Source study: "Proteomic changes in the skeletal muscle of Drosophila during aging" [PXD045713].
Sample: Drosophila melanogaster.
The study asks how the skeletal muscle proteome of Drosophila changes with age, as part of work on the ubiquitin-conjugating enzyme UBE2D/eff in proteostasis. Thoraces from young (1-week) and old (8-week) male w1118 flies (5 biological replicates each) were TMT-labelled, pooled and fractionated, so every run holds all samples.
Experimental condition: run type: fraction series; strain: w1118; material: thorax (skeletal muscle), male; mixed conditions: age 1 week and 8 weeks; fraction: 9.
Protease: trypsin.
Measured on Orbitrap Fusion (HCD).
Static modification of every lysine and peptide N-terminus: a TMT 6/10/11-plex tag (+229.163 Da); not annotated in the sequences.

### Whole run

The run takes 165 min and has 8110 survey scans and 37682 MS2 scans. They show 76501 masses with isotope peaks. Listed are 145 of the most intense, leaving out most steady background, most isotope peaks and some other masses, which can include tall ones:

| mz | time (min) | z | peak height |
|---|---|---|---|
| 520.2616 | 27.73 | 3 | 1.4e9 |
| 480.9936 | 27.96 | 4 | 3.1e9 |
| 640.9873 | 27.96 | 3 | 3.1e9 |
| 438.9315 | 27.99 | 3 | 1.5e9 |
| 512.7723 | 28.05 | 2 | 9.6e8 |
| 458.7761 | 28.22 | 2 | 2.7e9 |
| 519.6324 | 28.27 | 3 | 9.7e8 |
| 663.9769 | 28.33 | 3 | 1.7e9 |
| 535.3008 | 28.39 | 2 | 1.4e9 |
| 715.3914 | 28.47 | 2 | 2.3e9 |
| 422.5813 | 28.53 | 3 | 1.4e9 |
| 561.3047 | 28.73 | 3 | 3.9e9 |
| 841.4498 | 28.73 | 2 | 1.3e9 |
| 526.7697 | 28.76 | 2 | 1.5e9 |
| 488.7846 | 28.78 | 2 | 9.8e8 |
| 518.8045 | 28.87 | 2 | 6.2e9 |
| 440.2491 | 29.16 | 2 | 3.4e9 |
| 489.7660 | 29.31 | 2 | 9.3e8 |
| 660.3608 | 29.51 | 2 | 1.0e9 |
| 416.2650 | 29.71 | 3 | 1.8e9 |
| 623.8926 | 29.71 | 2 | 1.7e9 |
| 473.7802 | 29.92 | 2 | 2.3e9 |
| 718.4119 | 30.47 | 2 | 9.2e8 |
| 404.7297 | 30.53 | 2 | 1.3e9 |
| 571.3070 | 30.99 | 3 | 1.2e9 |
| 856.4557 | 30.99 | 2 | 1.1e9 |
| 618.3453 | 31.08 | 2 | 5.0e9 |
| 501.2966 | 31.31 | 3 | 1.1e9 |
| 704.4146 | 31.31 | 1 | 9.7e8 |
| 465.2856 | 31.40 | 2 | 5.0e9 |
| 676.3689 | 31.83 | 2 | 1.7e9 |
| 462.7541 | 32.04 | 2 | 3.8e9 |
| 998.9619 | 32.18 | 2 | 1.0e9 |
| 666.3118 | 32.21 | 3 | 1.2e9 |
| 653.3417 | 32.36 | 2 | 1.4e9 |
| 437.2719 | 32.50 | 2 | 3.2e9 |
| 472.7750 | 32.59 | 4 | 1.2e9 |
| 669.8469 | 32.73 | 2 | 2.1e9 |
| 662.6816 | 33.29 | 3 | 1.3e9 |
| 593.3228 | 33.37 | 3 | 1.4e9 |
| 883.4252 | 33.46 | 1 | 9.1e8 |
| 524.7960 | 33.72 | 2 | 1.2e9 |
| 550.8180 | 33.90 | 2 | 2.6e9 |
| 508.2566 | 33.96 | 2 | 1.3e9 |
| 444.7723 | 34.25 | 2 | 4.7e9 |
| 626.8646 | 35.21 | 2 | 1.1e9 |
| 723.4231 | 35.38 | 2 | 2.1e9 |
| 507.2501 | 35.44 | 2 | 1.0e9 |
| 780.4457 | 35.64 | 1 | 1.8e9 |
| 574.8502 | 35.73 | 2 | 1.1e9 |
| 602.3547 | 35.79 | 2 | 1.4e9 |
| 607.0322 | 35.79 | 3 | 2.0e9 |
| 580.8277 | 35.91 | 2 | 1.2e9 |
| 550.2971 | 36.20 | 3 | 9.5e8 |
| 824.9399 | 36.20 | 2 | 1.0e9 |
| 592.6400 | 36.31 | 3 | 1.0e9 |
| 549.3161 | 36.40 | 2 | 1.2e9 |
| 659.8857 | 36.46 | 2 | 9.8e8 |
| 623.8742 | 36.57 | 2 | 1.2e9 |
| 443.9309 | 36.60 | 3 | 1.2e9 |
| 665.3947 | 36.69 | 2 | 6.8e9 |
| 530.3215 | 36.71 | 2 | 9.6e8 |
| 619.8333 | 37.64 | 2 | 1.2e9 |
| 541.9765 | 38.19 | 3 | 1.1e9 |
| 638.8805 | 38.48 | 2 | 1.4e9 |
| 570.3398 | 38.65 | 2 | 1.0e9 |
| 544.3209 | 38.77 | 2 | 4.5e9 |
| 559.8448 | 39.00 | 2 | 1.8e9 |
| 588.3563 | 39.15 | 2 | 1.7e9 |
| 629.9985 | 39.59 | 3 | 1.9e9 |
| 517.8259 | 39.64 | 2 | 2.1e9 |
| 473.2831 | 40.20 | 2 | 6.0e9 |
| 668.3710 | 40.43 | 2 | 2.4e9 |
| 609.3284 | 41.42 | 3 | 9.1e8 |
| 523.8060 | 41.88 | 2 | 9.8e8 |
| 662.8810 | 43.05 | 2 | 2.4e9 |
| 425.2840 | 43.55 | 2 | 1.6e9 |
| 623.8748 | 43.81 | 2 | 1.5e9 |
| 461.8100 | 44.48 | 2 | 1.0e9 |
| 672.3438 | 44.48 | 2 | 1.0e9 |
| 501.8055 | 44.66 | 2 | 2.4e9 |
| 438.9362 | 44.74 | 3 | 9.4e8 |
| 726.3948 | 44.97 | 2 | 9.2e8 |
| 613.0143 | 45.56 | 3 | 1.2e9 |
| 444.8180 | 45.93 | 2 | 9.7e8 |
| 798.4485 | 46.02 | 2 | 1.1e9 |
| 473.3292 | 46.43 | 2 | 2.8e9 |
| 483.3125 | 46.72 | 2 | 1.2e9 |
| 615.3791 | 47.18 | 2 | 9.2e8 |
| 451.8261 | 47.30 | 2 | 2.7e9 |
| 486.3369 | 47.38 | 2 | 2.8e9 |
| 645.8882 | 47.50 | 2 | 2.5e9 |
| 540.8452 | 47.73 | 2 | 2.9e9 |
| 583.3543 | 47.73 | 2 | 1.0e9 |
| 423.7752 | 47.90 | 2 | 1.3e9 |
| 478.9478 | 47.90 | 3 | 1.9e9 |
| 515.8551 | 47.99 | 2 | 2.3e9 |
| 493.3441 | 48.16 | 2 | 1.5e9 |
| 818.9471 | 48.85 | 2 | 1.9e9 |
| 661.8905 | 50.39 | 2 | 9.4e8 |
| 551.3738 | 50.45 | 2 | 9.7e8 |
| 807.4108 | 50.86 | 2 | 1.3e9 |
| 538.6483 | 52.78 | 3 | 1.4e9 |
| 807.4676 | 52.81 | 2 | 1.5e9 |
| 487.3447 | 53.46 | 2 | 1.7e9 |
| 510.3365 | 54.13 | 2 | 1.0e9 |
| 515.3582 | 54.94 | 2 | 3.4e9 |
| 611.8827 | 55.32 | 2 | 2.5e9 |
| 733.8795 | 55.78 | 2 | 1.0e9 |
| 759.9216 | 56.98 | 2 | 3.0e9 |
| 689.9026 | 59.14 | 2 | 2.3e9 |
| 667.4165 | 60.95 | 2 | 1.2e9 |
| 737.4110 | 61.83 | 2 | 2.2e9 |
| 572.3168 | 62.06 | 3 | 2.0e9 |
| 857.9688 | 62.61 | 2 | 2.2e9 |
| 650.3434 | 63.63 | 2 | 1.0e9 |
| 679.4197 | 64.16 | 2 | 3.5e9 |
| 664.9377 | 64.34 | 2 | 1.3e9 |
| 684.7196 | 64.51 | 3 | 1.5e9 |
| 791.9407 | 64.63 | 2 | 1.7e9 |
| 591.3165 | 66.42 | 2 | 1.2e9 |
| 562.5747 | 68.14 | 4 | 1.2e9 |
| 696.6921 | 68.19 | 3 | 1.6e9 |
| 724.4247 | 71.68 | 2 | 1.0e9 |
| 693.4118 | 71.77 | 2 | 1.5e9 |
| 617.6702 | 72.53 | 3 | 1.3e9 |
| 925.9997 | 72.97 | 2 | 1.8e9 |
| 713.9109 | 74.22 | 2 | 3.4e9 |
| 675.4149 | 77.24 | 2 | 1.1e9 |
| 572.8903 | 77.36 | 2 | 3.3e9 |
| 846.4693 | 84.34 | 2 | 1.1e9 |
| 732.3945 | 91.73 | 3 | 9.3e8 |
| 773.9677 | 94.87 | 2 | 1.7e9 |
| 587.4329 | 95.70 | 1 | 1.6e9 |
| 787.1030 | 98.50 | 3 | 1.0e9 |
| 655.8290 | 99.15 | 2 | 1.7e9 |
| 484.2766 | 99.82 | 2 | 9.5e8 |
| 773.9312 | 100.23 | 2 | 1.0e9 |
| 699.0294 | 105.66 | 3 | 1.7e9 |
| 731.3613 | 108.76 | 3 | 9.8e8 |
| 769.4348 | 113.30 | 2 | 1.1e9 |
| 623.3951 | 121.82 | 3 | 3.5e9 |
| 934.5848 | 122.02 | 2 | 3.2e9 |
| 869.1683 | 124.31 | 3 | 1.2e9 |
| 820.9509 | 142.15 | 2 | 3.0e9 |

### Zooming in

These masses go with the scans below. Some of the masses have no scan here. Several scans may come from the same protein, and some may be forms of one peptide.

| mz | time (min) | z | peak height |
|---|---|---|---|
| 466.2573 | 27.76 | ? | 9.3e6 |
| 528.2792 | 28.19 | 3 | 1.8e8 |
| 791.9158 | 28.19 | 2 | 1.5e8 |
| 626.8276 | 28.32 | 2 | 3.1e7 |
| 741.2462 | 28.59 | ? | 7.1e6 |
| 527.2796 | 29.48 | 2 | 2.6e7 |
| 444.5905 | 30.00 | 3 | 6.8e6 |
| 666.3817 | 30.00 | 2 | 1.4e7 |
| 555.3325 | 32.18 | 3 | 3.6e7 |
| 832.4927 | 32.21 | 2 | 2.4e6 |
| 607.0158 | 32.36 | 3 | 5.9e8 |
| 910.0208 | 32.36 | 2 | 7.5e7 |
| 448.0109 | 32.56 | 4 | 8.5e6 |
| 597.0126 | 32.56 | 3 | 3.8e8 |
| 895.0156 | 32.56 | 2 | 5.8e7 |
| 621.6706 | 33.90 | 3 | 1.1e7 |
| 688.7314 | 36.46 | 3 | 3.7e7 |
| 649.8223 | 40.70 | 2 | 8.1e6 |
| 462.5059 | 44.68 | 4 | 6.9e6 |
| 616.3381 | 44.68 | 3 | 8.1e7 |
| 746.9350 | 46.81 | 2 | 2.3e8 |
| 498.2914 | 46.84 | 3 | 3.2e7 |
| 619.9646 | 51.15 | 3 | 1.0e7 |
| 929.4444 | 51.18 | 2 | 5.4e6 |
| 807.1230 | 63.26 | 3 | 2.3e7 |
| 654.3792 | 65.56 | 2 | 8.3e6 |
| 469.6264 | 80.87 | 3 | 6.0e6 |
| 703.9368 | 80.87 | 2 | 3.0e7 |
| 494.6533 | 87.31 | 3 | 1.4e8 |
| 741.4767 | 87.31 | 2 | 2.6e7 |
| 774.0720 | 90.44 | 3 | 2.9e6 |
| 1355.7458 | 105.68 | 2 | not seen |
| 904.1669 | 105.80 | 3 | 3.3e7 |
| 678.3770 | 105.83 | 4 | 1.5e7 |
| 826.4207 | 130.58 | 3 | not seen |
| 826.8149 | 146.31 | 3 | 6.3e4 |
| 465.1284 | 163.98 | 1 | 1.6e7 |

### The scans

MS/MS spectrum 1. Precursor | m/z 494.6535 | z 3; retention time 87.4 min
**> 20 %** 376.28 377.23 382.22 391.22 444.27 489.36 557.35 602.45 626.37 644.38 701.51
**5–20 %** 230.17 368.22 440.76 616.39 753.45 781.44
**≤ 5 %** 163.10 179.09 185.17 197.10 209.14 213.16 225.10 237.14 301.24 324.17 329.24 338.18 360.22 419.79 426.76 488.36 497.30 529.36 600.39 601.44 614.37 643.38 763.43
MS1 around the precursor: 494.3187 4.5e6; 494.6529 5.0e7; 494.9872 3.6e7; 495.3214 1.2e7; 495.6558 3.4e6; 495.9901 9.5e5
Top candidate: VDISHVLLK, secure
Source protein: Microtubule-associated protein futsch (futsch, Q9W596)
Matched peaks:
  185.17 int VL-CO
  197.10 int SH-CO
  209.14 int HV-CO
  213.16 int VL
  225.10 int SH
  230.17 cleaved tag
  237.14 int HV
  301.24 a1
  324.17 int SHV
  329.24 b1
  338.18 int ISH
  376.28 y1
  382.22 b5-H2O 2+
  391.22 b5 2+
  419.79 y5 2+
  440.76 b6 2+
  444.27 b2
  489.36 y2
  497.30 b7 2+
  529.36 a3
  557.35 b3
  602.45 y3
  616.39 a4
  626.37 b4-H2O
  644.38 b4
  701.51 y4
  753.45 a5
  763.43 b5-H2O
  781.44 b5

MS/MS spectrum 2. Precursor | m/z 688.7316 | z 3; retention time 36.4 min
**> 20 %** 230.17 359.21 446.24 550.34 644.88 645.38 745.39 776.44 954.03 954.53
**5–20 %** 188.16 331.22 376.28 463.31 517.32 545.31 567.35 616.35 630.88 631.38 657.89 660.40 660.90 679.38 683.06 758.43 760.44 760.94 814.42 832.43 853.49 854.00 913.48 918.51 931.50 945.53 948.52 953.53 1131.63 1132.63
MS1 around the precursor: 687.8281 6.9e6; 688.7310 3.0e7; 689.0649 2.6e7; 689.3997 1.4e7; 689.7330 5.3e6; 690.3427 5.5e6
Top candidate: ESVAESVKPESSK, secure
Source protein: Microtubule-associated protein futsch (futsch, Q9W596)
Matched peaks:
  230.17 cleaved tag
  331.22 a1
  359.21 b1
  376.28 y1
  446.24 b2
  463.31 y2
  517.32 a3
  545.31 b3
  550.34 y3
  567.35 y6 2+
  616.35 b4
  644.88 b8 2+
  645.38 b8 2+ iso1
  660.40 y8 2+
  660.90 y8 2+ iso1
  679.38 y4
  683.06 precursor-NH3 3+
  745.39 b5
  758.43 y5-H2O
  760.44 y10 2+
  760.94 y10 2+ iso1
  776.44 y5
  814.42 b6-H2O
  832.43 b6
  853.49 y12 2+
  913.48 b7-H2O
  931.50 b7

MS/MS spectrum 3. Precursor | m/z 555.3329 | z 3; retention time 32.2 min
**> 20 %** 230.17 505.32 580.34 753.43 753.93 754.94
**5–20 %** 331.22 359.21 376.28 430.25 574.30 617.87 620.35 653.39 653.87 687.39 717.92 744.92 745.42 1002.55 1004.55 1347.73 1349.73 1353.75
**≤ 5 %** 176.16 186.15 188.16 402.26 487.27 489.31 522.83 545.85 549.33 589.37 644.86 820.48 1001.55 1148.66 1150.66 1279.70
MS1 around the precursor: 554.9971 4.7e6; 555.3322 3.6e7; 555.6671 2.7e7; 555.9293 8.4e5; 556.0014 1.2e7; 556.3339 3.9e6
Top candidate: EAGSIKDEK, secure
Source protein: Microtubule-associated protein futsch (futsch, Q9W596)
Matched peaks:
  230.17 cleaved tag
  331.22 a1
  359.21 b1
  376.28 y1
  402.26 a2
  430.25 b2
  487.27 b3
  489.31 y4 2+
  505.32 y2
  522.83 b6 2+
  545.85 y5 2+
  549.33 precursor-H2O 3+
  574.30 b4
  580.34 b7 2+
  589.37 y6 2+
  617.87 y7 2+
  620.35 y3
  644.86 b8 2+
  653.39 y8 2+
  687.39 b5

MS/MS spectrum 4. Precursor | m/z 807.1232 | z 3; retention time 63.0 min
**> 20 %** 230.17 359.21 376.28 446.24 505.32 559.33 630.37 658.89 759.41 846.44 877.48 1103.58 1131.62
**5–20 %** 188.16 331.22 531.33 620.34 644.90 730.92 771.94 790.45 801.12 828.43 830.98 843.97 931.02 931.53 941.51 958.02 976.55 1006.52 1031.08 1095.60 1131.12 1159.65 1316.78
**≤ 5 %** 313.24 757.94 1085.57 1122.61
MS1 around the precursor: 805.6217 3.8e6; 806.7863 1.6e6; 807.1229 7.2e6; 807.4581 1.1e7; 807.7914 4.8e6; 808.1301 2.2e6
Top candidate: ESLAESIKPESGIDEK, secure
Source protein: Microtubule-associated protein futsch (futsch, Q9W596)
Matched peaks:
  230.17 cleaved tag
  331.22 a1
  359.21 b1
  376.28 y1
  446.24 b2
  505.32 y2
  531.33 a3
  559.33 b3
  620.34 y3
  630.37 b4
  658.89 b8 2+
  730.92 y9 2+
  759.41 b5
  771.94 b10 2+
  790.45 y5
  801.12 precursor-H2O 3+
  828.43 b6-H2O
  830.98 y11 2+
  843.97 b12 2+
  846.44 b6
  877.48 y6
  931.02 y13 2+
  931.53 y13 2+ iso1
  941.51 b7-H2O
  958.02 b14 2+
  1006.52 y7
  1031.08 y15 2+
  1085.57 y8-H2O
  1103.58 y8
  1316.78 b8

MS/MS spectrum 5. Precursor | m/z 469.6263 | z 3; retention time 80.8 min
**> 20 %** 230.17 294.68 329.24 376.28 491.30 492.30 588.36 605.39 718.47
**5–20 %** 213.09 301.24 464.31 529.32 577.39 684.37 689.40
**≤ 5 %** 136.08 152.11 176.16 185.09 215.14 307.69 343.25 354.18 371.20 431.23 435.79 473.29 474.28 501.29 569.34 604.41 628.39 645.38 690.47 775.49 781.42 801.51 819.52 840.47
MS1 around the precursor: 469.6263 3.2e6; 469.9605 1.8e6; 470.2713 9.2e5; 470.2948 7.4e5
Top candidate: VYILTPDK, secure
Source protein: AB hydrolase-1 domain-containing protein (Dmel\CG17097, E2QCS7)
Matched peaks:
  136.08 imm(Y)
  185.09 int PD-CO
  213.09 int PD
  215.14 int LT
  230.17 cleaved tag
  294.68 y3 2+
  301.24 a1
  329.24 b1
  376.28 y1
  464.31 a2
  473.29 y2-H2O
  474.28 y2-NH3
  491.30 y2
  492.30 b2
  577.39 a3
  588.36 y3
  605.39 b3
  689.40 y4
  690.47 a4
  718.47 b4
  801.51 b5-H2O
  819.52 b5

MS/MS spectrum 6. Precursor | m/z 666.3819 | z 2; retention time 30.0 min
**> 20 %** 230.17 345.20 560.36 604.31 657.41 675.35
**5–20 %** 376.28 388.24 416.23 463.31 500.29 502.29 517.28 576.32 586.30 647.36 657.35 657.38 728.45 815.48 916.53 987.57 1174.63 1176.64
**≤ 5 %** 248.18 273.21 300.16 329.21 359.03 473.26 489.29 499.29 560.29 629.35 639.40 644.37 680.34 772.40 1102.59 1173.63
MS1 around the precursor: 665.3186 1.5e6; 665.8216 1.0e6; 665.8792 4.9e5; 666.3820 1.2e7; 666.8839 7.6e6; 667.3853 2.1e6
Top candidate: DATSAPPSK, secure
Source protein: Microtubule-associated protein futsch (futsch, Q9W596)
Matched peaks:
  230.17 cleaved tag
  329.21 y4 2+
  345.20 b1
  376.28 y1
  388.24 a2
  416.23 b2
  463.31 y2
  489.29 a3
  517.28 b3
  560.36 y3
  576.32 a4
  586.30 b4-H2O
  604.31 b4
  639.40 y4-H2O
  647.36 a5
  657.35 b5-H2O
  657.38 precursor-H2O 2+
  657.41 y4
  675.35 b5
  728.45 y5
  772.40 b6
  815.48 y6
  916.53 y7
  987.57 y8

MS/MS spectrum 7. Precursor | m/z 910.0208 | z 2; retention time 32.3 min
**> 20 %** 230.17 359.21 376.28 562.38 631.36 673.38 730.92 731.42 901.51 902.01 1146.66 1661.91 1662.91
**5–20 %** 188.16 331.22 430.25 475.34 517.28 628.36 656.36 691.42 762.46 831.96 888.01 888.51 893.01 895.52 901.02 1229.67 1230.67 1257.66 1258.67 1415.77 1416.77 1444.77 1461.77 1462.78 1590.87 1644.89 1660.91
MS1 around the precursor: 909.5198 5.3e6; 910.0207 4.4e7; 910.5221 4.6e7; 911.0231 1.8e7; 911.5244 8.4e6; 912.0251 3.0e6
Top candidate: EASRPTSVAESVK, secure
Source protein: Microtubule-associated protein futsch (futsch, Q9W596)
Matched peaks:
  230.17 cleaved tag
  331.22 a1
  359.21 b1
  376.28 y1
  430.25 b2
  475.34 y2
  517.28 b3
  562.38 y3
  656.36 b4-NH3
  673.38 b4
  691.42 y4
  730.92 y12 2+
  731.42 y12 2+ iso1
  762.46 y5
  901.02 precursor-H2O 2+
  901.51 precursor-NH3 2+
  902.01 precursor-NH3 2+ iso1
  1146.66 y9
  1229.67 a10
  1230.67 a10 iso1
  1257.66 b10
  1258.67 b10 iso1

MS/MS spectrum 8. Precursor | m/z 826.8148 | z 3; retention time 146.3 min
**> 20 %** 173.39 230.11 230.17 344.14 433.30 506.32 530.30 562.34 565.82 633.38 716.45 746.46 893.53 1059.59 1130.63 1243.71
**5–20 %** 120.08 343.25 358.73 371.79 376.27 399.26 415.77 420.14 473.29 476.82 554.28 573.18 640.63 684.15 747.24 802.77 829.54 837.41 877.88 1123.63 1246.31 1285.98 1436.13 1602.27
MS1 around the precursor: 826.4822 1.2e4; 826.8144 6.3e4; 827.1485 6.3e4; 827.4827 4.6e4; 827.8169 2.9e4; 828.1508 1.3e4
Top candidate: LYPLLDDAIITQFLAEGK, secure
Source protein: Importin subunit beta (Fs(2)Ket, O18388)
Matched peaks:
  120.08 imm(F)
  230.11 int TQ
  230.17 cleaved tag
  343.25 b1
  344.14 int LDD
  376.27 y1
  399.26 int AIIT
  433.30 y2
  506.32 b2
  554.28 int PLLDD
  562.34 y3
  633.38 y4
  716.45 b4
  746.46 y5
  829.54 b5
  893.53 y6
  1059.59 b7
  1130.63 b8
  1243.71 b9

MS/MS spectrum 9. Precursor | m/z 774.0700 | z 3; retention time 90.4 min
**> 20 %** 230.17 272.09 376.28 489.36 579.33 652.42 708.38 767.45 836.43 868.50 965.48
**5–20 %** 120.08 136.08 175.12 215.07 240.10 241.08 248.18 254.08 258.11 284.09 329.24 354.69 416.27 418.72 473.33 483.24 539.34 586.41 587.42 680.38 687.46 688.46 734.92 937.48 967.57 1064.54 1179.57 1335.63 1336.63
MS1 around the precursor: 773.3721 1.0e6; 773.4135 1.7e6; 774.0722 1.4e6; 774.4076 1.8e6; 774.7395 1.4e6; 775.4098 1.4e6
Top candidate: VSYEQEVDSSVTDYLK, secure
Source protein: Gamma-glutamyl transpeptidase, isoform A (Ggt-1, Q9VWT3)
Matched peaks:
  136.08 imm(Y)
  230.17 cleaved tag
  240.10 int EQ-H2O
  258.11 int EQ
  329.24 b1
  376.28 y1
  416.27 b2
  489.36 y2
  579.33 b3
  652.42 y3
  680.38 a4
  708.38 b4
  767.45 y4
  836.43 b5
  868.50 y5
  937.48 a6
  965.48 b6
  967.57 y6
  1064.54 b7
  1179.57 b8
  1335.63 b10-H2O
  1336.63 b10-H2O iso1

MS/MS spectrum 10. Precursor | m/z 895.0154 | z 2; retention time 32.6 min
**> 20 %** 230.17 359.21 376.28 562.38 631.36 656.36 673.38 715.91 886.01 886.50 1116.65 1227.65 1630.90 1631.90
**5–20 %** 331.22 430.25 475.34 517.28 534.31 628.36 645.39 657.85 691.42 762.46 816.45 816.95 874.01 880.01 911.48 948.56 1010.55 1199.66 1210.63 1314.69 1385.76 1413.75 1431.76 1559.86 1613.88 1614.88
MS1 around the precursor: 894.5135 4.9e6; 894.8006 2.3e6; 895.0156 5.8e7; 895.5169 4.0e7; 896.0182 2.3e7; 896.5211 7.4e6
Top candidate: EASRPASVAESVK, secure
Source protein: Microtubule-associated protein futsch (futsch, Q9W596)
Matched peaks:
  230.17 cleaved tag
  331.22 a1
  359.21 b1
  376.28 y1
  430.25 b2
  475.34 y2
  517.28 b3
  562.38 y3
  628.36 y10-NH3 2+
  645.39 a4
  656.36 b4-NH3
  657.85 b11 2+
  673.38 b4
  691.42 y4
  715.91 y12 2+
  762.46 y5
  886.01 precursor-H2O 2+
  886.50 precursor-NH3 2+
  911.48 b7-NH3
  948.56 y7
  1010.55 b8-NH3
  1116.65 y9
  1199.66 a10
  1210.63 b10-NH3
  1227.65 b10
  1314.69 b11
  1385.76 a12
  1413.75 b12

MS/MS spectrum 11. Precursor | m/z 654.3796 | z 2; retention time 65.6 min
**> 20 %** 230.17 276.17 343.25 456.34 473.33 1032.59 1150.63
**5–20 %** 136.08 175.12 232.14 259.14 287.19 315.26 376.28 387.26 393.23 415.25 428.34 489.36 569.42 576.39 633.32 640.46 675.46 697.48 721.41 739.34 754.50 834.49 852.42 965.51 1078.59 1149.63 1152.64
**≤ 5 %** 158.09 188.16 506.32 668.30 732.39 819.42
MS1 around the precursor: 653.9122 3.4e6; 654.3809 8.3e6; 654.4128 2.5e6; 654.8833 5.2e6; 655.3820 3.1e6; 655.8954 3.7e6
Top candidate: LIIAGGYDTR, secure
Source protein: Alpha-1,3/1,6-mannosyltransferase ALG2 (Alg2, Q95SA2)
Matched peaks:
  136.08 imm(Y)
  158.09 y1-NH3
  175.12 y1
  230.17 cleaved tag
  259.14 y2-NH3
  276.17 y2
  315.26 a1
  343.25 b1
  428.34 a2
  456.34 b2
  569.42 b3
  640.46 b4
  668.30 y6
  697.48 b5
  739.34 y7
  754.50 b6
  852.42 y8
  965.51 y9
  1032.59 b8

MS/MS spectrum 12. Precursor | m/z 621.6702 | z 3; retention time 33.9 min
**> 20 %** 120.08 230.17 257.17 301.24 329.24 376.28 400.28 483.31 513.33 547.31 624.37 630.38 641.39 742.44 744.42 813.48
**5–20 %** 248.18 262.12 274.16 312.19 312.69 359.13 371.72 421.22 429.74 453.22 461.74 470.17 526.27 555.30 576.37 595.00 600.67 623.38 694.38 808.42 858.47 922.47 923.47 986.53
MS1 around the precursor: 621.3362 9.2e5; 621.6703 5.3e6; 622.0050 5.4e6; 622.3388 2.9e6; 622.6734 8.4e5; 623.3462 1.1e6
Top candidate: VAM[Oxidation]FNNQATQHK, secure
Source protein: EG:152A3.3 protein (EG:152A3.3, O46052)
Matched peaks:
  120.08 imm(F)
  230.17 cleaved tag
  257.17 y2 2+
  262.12 int FN
  301.24 a1
  312.69 y3-NH3 2+
  329.24 b1
  371.72 y4 2+
  376.28 y1
  400.28 b2
  483.31 b3-CH4SO
  513.33 y2
  547.31 b3
  623.38 y3-H2O
  624.37 y3-NH3
  630.38 b4-CH4SO
  641.39 y3
  694.38 b4
  742.44 y4
  744.42 b5-CH4SO
  808.42 b5
  813.48 y5
  858.47 b6-CH4SO
  922.47 b6
  923.47 b6 iso1
  986.53 b7-CH4SO

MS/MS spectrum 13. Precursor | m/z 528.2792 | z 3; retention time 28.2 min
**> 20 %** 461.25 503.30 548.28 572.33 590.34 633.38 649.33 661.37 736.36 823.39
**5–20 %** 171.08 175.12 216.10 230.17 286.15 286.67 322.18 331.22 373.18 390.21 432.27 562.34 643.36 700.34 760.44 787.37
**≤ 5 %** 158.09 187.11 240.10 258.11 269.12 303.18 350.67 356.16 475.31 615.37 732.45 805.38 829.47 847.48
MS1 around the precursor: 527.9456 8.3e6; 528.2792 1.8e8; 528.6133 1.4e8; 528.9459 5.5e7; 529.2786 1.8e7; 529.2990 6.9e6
Top candidate: TTASAVSSTSASQR, secure
Source protein: Microtubule-associated protein futsch (futsch, Q9W596)
Matched peaks:
  158.09 y1-NH3
  175.12 y1
  187.11 int VS
  216.10 int SQ
  230.17 cleaved tag
  286.15 y2-NH3
  303.18 y2
  331.22 b1
  373.18 y3-NH3
  390.21 y3
  432.27 b2
  461.25 y4
  475.31 a3
  503.30 b3
  548.28 y5
  562.34 a4
  572.33 b4-H2O
  590.34 b4
  633.38 a5
  643.36 b5-H2O
  649.33 y6
  661.37 b5
  732.45 a6
  736.36 y7
  760.44 b6
  805.38 y8-H2O
  823.39 y8
  829.47 b7-H2O
  847.48 b7

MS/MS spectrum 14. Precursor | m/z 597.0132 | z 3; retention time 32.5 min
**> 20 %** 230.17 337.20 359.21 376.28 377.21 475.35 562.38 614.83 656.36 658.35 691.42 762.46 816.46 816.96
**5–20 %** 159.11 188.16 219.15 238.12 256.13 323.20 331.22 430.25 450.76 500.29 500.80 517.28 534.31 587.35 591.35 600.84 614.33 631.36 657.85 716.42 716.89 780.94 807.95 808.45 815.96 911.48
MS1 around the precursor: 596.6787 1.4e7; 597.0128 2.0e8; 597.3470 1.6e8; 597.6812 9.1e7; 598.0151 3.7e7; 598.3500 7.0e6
The same neutral mass as scan 10, at another charge and at about the same time. The peaks in common include that scan's b2, b3, b11 2+, y1, y2, y3, y4 and y5.
Top candidate: EASRPASVAESVK, secure
Source protein: Microtubule-associated protein futsch (futsch, Q9W596)
Matched peaks:
  230.17 cleaved tag
  238.12 int PAS-H2O
  256.13 int PAS
  331.22 a1
  337.20 b4 2+
  359.21 b1
  376.28 y1
  377.21 b5-NH3 2+
  430.25 b2
  475.35 y2
  517.28 b3
  562.38 y3
  614.33 b10 2+
  614.83 b10 2+ iso1
  656.36 b4-NH3
  657.85 b11 2+
  658.35 b11 2+ iso1
  691.42 y4
  762.46 y5
  911.48 b7-NH3

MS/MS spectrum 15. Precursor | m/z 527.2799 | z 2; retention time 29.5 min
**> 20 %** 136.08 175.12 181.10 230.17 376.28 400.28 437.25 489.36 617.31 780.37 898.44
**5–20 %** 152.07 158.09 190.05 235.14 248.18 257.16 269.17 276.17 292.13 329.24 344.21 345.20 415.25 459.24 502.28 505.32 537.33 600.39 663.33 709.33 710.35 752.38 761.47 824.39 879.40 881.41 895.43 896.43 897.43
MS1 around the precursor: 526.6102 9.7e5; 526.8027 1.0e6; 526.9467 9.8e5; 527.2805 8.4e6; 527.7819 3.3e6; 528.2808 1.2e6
Top candidate: NASDYVR, secure
Source protein: RH13070p (mRpS28, Q8SX15)
Matched peaks:
  136.08 imm(Y)
  158.09 y1-NH3
  175.12 y1
  230.17 cleaved tag
  257.16 y2-NH3
  344.21 b1
  415.25 b2
  437.25 y3
  502.28 b3
  617.31 b4
  710.35 y6
  752.38 a5
  780.37 b5

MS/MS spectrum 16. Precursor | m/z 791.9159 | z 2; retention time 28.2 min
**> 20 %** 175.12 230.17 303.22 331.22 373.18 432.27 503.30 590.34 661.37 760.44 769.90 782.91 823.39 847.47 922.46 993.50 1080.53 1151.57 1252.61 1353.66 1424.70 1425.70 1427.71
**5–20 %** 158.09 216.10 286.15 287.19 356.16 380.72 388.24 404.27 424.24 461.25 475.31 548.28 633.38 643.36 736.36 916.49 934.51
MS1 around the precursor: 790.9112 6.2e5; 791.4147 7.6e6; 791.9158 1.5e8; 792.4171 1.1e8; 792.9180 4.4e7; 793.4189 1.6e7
Same neutral mass as scan 13, in a different charge state and at about the same time. Shared peaks include that scan's b5, b6, b7, y1, y4, y5, y7 and y8.
Top candidate: TTASAVSSTSASQR, secure
Source protein: Microtubule-associated protein futsch (futsch, Q9W596)
Matched peaks:
  158.09 y1-NH3
  175.12 y1
  216.10 int SQ
  230.17 cleaved tag
  286.15 y2-NH3
  303.22 a1
  331.22 b1
  373.18 y3-NH3
  404.27 a2
  432.27 b2
  461.25 y4
  475.31 a3
  503.30 b3
  548.28 y5
  590.34 b4
  633.38 a5
  643.36 b5-H2O
  661.37 b5
  736.36 y7
  760.44 b6
  782.91 precursor-H2O 2+
  823.39 y8
  847.47 b7
  916.49 b8-H2O
  922.46 y9
  934.51 b8
  993.50 y10
  1080.53 y11
  1151.57 y12
  1252.61 y13

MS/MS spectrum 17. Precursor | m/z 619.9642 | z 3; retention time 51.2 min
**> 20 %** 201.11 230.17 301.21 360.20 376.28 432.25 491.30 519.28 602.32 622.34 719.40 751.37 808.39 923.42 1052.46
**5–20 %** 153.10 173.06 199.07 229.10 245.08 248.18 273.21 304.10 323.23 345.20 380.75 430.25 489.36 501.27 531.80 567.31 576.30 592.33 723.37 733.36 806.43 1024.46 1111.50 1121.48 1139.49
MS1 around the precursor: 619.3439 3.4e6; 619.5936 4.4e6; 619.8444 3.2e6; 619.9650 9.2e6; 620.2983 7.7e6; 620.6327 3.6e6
Top candidate: AMSTMGDESPMDK, secure
Source protein: Microtubule-associated protein futsch (futsch, Q9W596)
Matched peaks:
  173.06 int GD
  201.11 int PM-CO
  229.10 int PM
  230.17 cleaved tag
  245.08 int DE
  273.21 a1
  301.21 b1
  304.10 int MGD
  360.20 y4 2+
  376.28 y1
  432.25 b2
  491.30 y2
  501.27 b3-H2O
  519.28 b3
  602.32 b4-H2O
  622.34 y3
  719.40 y4
  723.37 a5
  733.36 b5-H2O
  751.37 b5
  806.43 y5
  808.39 b6
  923.42 b7
  1024.46 a8
  1052.46 b8
  1111.50 a9
  1121.48 b9-H2O
  1139.49 b9

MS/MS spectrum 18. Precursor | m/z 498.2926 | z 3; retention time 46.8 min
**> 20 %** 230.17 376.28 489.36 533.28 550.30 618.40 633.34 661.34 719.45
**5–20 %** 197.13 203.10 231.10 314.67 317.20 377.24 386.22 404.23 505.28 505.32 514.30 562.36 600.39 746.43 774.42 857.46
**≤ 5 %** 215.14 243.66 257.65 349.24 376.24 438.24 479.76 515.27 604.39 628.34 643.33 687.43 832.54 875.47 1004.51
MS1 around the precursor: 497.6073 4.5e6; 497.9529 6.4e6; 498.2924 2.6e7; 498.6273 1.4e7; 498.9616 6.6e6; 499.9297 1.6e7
Top candidate: SSEQLTEIK, secure
Source protein: Microtubule-associated protein futsch (futsch, Q9W596)
Matched peaks:
  197.13 int LT-H2O
  203.10 int TE-CO
  215.14 int LT
  230.17 cleaved tag
  231.10 int TE
  317.20 b1
  376.24 a2
  376.28 y1
  386.22 b2-H2O
  404.23 b2
  489.36 y2
  505.28 a3
  515.27 b3-H2O
  533.28 b3
  600.39 y3-H2O
  618.40 y3
  633.34 a4
  643.33 b4-H2O
  661.34 b4
  719.45 y4
  746.43 a5
  774.42 b5
  832.54 y5
  857.46 b6-H2O
  875.47 b6
  1004.51 b7

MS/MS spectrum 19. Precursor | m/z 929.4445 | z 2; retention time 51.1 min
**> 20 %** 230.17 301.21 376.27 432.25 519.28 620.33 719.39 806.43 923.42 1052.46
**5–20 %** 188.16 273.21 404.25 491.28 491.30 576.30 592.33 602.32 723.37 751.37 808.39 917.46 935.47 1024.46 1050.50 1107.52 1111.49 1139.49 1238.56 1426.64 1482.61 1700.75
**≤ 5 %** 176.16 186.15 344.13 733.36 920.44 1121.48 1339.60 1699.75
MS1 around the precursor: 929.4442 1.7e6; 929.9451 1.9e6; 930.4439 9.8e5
The same neutral mass as scan 17, at another charge and at about the same time. The peaks in common include scan 17's b6, b7, b8, b9, y1, y2, y4 and y5.
Top candidate: AMSTMGDESPMDK, secure
Source protein: Microtubule-associated protein futsch (futsch, Q9W596)
Matched peaks:
  230.17 cleaved tag
  273.21 a1
  301.21 b1
  344.13 int PMD
  376.27 y1
  404.25 a2
  432.25 b2
  491.28 a3
  491.30 y2
  519.28 b3
  592.33 a4
  602.32 b4-H2O
  620.33 b4
  719.39 y4
  723.37 a5
  733.36 b5-H2O
  751.37 b5
  806.43 y5
  808.39 b6
  917.46 y6-H2O
  920.44 precursor-H2O 2+
  923.42 b7
  935.47 y6
  1024.46 a8
  1050.50 y7
  1052.46 b8
  1107.52 y8
  1111.49 a9
  1121.48 b9-H2O
  1139.49 b9
  1238.56 y9
  1339.60 y10
  1426.64 y11
  1482.61 b12

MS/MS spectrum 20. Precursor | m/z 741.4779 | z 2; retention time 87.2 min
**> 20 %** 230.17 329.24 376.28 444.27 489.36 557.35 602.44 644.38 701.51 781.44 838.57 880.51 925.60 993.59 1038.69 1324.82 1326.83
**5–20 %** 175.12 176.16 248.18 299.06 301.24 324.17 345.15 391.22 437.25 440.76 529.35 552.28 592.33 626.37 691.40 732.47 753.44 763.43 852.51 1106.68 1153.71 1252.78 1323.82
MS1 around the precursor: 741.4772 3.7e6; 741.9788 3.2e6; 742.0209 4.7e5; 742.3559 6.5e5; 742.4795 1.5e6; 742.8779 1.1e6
The same neutral mass as scan 1, in a different charge state and at about the same time. Recurring here: scan 1's b4, b5, b5 2+, b6 2+, y1, y2, y3 and y4.
Top candidate: VDISHVLLK, secure
Source protein: Microtubule-associated protein futsch (futsch, Q9W596)
Matched peaks:
  230.17 cleaved tag
  301.24 a1
  324.17 int SHV
  329.24 b1
  376.28 y1
  391.22 b5 2+
  437.25 int ISHV
  440.76 b6 2+
  444.27 b2
  489.36 y2
  529.35 a3
  557.35 b3
  602.44 y3
  626.37 b4-H2O
  644.38 b4
  701.51 y4
  732.47 precursor-H2O 2+
  753.44 a5
  763.43 b5-H2O
  781.44 b5
  838.57 y5
  852.51 a6
  880.51 b6
  925.60 y6
  993.59 b7
  1038.69 y7
  1106.68 b8
  1153.71 y8

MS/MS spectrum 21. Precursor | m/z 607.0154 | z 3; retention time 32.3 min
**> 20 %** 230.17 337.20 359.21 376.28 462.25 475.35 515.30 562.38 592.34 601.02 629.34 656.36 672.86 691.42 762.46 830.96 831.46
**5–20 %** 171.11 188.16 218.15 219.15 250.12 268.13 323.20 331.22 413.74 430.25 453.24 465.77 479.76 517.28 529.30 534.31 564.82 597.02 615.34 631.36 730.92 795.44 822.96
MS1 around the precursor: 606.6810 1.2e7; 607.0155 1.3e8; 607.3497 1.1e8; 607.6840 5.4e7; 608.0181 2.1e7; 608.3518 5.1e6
Same neutral mass as scan 7, in a different charge state and at about the same time. Recurring here: scan 7's b2, b3, y1, y2, y3, y4, y5 and y12 2+.
Top candidate: EASRPTSVAESVK, secure
Source protein: Microtubule-associated protein futsch (futsch, Q9W596)
Matched peaks:
  171.11 int VA
  230.17 cleaved tag
  331.22 a1
  337.20 b4 2+
  359.21 b1
  376.28 y1
  430.25 b2
  475.35 y2
  479.76 b7 2+
  517.28 b3
  529.30 b8 2+
  562.38 y3
  564.82 b9 2+
  601.02 precursor-H2O 3+
  629.34 b10 2+
  656.36 b4-NH3
  672.86 b11 2+
  691.42 y4
  730.92 y12 2+
  762.46 y5

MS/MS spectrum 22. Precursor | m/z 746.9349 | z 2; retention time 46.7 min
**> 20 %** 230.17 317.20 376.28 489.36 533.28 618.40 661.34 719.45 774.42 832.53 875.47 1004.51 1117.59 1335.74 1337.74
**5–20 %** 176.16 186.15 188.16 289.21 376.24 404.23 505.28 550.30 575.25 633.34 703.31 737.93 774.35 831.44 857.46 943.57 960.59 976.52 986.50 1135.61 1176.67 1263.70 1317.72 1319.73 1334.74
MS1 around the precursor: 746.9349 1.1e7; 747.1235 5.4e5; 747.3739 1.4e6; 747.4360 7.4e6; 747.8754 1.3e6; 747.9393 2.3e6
Same neutral mass as scan 18, at another charge and at about the same time. Recurring here: that scan's b5, b6, b7, y1, y2, y3, y4 and y5.
Top candidate: SSEQLTEIK, secure
Source protein: Microtubule-associated protein futsch (futsch, Q9W596)
Matched peaks:
  230.17 cleaved tag
  289.21 a1
  317.20 b1
  376.24 a2
  376.28 y1
  404.23 b2
  489.36 y2
  505.28 a3
  533.28 b3
  618.40 y3
  633.34 a4
  661.34 b4
  719.45 y4
  737.93 precursor-H2O 2+
  774.42 b5
  832.53 y5
  857.46 b6-H2O
  875.47 b6
  943.57 y6-NH3
  960.59 y6
  976.52 a7
  986.50 b7-H2O
  1004.51 b7
  1117.59 b8
  1176.67 y8

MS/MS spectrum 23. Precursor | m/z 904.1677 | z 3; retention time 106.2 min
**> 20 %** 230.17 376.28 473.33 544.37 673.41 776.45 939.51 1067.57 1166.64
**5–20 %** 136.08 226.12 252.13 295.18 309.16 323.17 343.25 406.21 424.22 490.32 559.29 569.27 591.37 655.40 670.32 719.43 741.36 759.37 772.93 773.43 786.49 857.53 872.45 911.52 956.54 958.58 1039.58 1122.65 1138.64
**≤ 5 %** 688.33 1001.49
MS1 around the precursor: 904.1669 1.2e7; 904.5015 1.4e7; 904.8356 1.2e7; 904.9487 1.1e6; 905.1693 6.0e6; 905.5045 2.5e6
Top candidate: LFTQGYQVPPGATYTAIEAPK, secure
Source protein: Complex I-49kD (ND-49, Q9V4E0)
Matched peaks:
  136.08 imm(Y)
  226.12 int PGA
  230.17 cleaved tag
  252.13 int PPG
  323.17 int PPGA
  343.25 b1
  376.28 y1
  424.22 int PPGAT
  473.33 y2
  490.32 b2
  544.37 y3
  591.37 b3
  655.40 y4-H2O
  673.41 y4
  719.43 b4
  772.93 y13 2+
  773.43 y13 2+ iso1
  776.45 b5
  786.49 y5
  857.53 y6
  911.52 a6
  939.51 b6
  958.58 y7
  1039.58 a7
  1067.57 b7
  1138.64 a8
  1166.64 b8

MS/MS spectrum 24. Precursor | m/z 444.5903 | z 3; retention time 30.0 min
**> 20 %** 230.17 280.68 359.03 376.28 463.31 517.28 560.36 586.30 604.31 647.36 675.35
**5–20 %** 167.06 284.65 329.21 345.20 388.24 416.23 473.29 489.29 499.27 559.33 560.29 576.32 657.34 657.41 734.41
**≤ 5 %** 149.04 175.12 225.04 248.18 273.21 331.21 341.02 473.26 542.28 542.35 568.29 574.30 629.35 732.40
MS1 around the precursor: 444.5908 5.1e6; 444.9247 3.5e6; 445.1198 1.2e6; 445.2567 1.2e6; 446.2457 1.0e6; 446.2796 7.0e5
Same neutral mass as scan 6, at another charge and at about the same time. Recurring here: scan 6's b3, b4, b5, y1, y2, y3, y4 and y4 2+.
Top candidate: DATSAPPSK, secure
Source protein: Microtubule-associated protein futsch (futsch, Q9W596)
Matched peaks:
  230.17 cleaved tag
  280.68 y3 2+
  329.21 y4 2+
  345.20 b1
  376.28 y1
  388.24 a2
  416.23 b2
  463.31 y2
  489.29 a3
  499.27 b3-H2O
  517.28 b3
  542.35 y3-H2O
  560.36 y3
  576.32 a4
  586.30 b4-H2O
  604.31 b4
  647.36 a5
  657.34 b5-H2O
  657.41 y4
  675.35 b5

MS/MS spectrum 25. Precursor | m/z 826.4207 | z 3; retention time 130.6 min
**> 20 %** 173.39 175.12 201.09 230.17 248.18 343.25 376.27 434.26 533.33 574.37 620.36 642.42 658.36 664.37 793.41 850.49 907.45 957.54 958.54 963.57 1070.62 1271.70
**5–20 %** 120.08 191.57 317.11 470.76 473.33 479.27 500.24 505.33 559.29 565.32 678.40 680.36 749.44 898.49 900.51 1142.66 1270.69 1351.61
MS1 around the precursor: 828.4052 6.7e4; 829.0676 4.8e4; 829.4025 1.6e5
Top candidate: FGVMENQSNDVLTAIIHGM[Oxidation]R, probable
Source protein: Importin subunit beta (Fs(2)Ket, O18388)
Matched peaks:
  120.08 imm(F)
  175.12 y1
  230.17 cleaved tag
  317.11 int SND
  434.26 b2
  505.33 a3
  533.33 b3
  565.32 y5-CH4SO
  664.37 b4
  678.40 y6-CH4SO
  749.44 y7-CH4SO
  793.41 b5
  850.49 y8-CH4SO
  907.45 b6
  963.57 y9-CH4SO
  1351.61 b10

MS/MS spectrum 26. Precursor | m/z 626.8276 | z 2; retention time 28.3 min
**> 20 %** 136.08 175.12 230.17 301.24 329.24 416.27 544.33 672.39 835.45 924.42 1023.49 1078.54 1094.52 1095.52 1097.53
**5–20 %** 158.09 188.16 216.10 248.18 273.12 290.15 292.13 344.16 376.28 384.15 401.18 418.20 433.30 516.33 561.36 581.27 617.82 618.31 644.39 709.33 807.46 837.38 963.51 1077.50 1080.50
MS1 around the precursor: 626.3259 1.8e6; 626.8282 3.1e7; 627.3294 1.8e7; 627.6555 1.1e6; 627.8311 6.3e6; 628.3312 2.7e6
Top candidate: VSQQYQDR, secure
Source protein: Importin subunit beta (Fs(2)Ket, O18388)
Matched peaks:
  136.08 imm(Y)
  158.09 y1-NH3
  175.12 y1
  216.10 int SQ
  230.17 cleaved tag
  273.12 y2-NH3
  290.15 y2
  292.13 int QY
  301.24 a1
  329.24 b1
  344.16 int SQQ
  401.18 y3-NH3
  416.27 b2
  418.20 y3
  516.33 a3
  544.33 b3
  581.27 y4
  617.82 precursor-H2O 2+
  618.31 precursor-NH3 2+
  644.39 a4
  672.39 b4
  709.33 y5
  807.46 a5
  835.45 b5
  837.38 y6
  924.42 y7
  963.51 b6
  1078.54 b7

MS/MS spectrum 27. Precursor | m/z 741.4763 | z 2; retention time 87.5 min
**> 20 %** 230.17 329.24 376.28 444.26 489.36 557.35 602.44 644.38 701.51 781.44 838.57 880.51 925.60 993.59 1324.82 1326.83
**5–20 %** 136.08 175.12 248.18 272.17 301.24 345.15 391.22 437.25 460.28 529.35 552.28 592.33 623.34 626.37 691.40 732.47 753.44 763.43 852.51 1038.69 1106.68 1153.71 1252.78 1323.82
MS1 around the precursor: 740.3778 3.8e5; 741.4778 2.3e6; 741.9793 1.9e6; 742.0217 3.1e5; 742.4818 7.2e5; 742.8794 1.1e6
Same neutral mass as scan 1, in a different charge state and at about the same time. Shared peaks include scan 1's b3, b4, b5, b5 2+, y1, y2, y3 and y4.
Top candidate: VDISHVLLK, secure
Source protein: Microtubule-associated protein futsch (futsch, Q9W596)
Matched peaks:
  230.17 cleaved tag
  301.24 a1
  329.24 b1
  376.28 y1
  391.22 b5 2+
  437.25 int ISHV
  444.26 b2
  489.36 y2
  529.35 a3
  557.35 b3
  602.44 y3
  626.37 b4-H2O
  644.38 b4
  701.51 y4
  732.47 precursor-H2O 2+
  753.44 a5
  763.43 b5-H2O
  781.44 b5
  838.57 y5
  852.51 a6
  880.51 b6
  925.60 y6
  993.59 b7
  1038.69 y7
  1106.68 b8
  1153.71 y8

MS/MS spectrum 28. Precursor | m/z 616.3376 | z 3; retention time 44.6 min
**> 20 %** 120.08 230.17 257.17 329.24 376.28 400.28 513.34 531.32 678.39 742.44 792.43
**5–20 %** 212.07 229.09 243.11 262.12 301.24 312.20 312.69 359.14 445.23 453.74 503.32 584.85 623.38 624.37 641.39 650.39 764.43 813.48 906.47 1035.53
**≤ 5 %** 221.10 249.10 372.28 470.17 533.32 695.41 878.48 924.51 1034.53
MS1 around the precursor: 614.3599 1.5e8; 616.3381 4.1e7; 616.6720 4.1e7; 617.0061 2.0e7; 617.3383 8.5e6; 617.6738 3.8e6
Compared with scan 12, this peptide measures about 16.00 Da lighter. Recurring here: scan 12's b1, b2, y1, y2, y2 2+, y3, y4 and y5. Moved by the same mass: scan 12's b3 to 531.32, b4 to 678.39, b5 to 792.43, b6 to 906.47.
Top candidate: VAMFNNQATQHK, secure
Source protein: EG:152A3.3 protein (EG:152A3.3, O46052)
Matched peaks:
  120.08 imm(F)
  229.09 int NN
  230.17 cleaved tag
  243.11 int NQ
  257.17 y2 2+
  262.12 int FN
  301.24 a1
  312.69 y3-NH3 2+
  329.24 b1
  372.28 a2
  376.28 y1
  400.28 b2
  503.32 a3
  513.34 y2
  531.32 b3
  623.38 y3-H2O
  624.37 y3-NH3
  641.39 y3
  650.39 a4
  678.39 b4
  742.44 y4
  764.43 a5
  792.43 b5
  813.48 y5
  878.48 a6
  906.47 b6
  924.51 y6-NH3
  1034.53 b7
  1035.53 b7 iso1

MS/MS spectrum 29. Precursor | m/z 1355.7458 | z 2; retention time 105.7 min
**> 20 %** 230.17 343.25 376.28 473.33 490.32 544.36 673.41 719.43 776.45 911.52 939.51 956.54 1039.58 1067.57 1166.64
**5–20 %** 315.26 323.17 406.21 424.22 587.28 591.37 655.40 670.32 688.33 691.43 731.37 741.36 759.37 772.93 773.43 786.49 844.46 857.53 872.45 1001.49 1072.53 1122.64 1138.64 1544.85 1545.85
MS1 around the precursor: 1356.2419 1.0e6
Same neutral mass as scan 23, at another charge. The peaks in common include that scan's b8, y1, y2, y3, y4, y5, y6 and y13 2+.
Top candidate: LFTQGYQVPPGATYTAIEAPK, secure
Source protein: Complex I-49kD (ND-49, Q9V4E0)
Matched peaks:
  230.17 cleaved tag
  315.26 a1
  323.17 int PPGA
  343.25 b1
  376.28 y1
  424.22 int PPGAT
  473.33 y2
  490.32 b2
  544.36 y3
  587.28 int PPGATY
  591.37 b3
  655.40 y4-H2O
  673.41 y4
  691.43 a4
  719.43 b4
  772.93 y13 2+
  773.43 y13 2+ iso1
  776.45 b5
  786.49 y5
  857.53 y6
  911.52 a6
  939.51 b6
  1039.58 a7
  1067.57 b7
  1138.64 a8
  1166.64 b8
  1544.85 y13
  1545.85 y13 iso1

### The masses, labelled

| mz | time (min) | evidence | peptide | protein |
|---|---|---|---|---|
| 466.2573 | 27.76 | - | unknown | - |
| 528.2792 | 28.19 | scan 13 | TTASAVSSTSASQR | futsch |
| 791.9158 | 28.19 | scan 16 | TTASAVSSTSASQR | futsch |
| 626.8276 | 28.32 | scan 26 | VSQQYQDR | Fs(2)Ket |
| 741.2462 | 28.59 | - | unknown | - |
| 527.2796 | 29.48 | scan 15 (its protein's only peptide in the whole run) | NASDYVR | mRpS28 (rests on one peptide) |
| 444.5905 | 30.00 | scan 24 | DATSAPPSK | futsch |
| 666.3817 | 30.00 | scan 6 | DATSAPPSK | futsch |
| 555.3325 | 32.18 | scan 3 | EAGSIKDEK | futsch |
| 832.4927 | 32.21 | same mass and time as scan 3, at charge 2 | EAGSIKDEK | futsch |
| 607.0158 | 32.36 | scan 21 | EASRPTSVAESVK | futsch |
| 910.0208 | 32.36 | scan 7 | EASRPTSVAESVK | futsch |
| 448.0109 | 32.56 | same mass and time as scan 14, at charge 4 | EASRPASVAESVK | futsch |
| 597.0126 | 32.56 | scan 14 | EASRPASVAESVK | futsch |
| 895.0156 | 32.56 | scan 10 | EASRPASVAESVK | futsch |
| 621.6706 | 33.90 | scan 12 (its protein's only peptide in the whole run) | VAM[Oxidation]FNNQATQHK | EG:152A3.3 (rests on one peptide) |
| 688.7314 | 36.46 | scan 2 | ESVAESVKPESSK | futsch |
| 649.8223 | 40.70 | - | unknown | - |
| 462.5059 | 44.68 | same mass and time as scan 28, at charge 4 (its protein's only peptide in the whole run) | VAMFNNQATQHK | EG:152A3.3 (rests on one peptide) |
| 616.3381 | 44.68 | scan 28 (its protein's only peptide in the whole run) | VAMFNNQATQHK | EG:152A3.3 (rests on one peptide) |
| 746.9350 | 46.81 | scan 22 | SSEQLTEIK | futsch |
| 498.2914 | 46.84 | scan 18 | SSEQLTEIK | futsch |
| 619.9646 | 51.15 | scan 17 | AMSTMGDESPMDK | futsch |
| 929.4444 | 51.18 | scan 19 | AMSTMGDESPMDK | futsch |
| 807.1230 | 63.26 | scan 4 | ESLAESIKPESGIDEK | futsch |
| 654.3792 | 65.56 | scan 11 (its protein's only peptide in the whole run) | LIIAGGYDTR | Alg2 (rests on one peptide) |
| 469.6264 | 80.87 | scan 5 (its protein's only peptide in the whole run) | VYILTPDK | AB hydrolase-1 domain-containing protein (E2QCS7) (rests on one peptide) |
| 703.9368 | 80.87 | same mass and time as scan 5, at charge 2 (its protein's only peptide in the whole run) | VYILTPDK | AB hydrolase-1 domain-containing protein (E2QCS7) (rests on one peptide) |
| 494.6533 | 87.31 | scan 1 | VDISHVLLK | futsch |
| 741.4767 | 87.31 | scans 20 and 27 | VDISHVLLK | futsch |
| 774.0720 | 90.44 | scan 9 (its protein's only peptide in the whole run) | VSYEQEVDSSVTDYLK | Ggt-1 (rests on one peptide) |
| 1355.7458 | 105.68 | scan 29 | LFTQGYQVPPGATYTAIEAPK | ND-49 |
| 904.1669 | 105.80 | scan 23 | LFTQGYQVPPGATYTAIEAPK | ND-49 |
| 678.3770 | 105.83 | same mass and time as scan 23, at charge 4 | LFTQGYQVPPGATYTAIEAPK | ND-49 |
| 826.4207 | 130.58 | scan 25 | FGVMENQSNDVLTAIIHGM[Oxidation]R | Fs(2)Ket |
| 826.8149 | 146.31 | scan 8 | LYPLLDDAIITQFLAEGK | Fs(2)Ket |
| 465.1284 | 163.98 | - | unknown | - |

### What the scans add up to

- Scans 1, 2, 3, 4, 6, 7, 10, 13, 14, 16, 17, 18, 19, 20, 21, 22, 24 and 27: 10 peptides of Microtubule-associated protein futsch (futsch, Q9W596). These scans cover residues 1359-1367, 1607-1622, 2016-2024, 2031-2043, 3147-3159, 3236-3257, 3548-3560, 4324-4332 and 4703-4716 of its 5495 residues.
- Scans 8, 25 and 26: 3 peptides of Importin subunit beta (Fs(2)Ket, O18388). These scans cover residues 78-85, 169-188 and 839-856 of its 884 residues.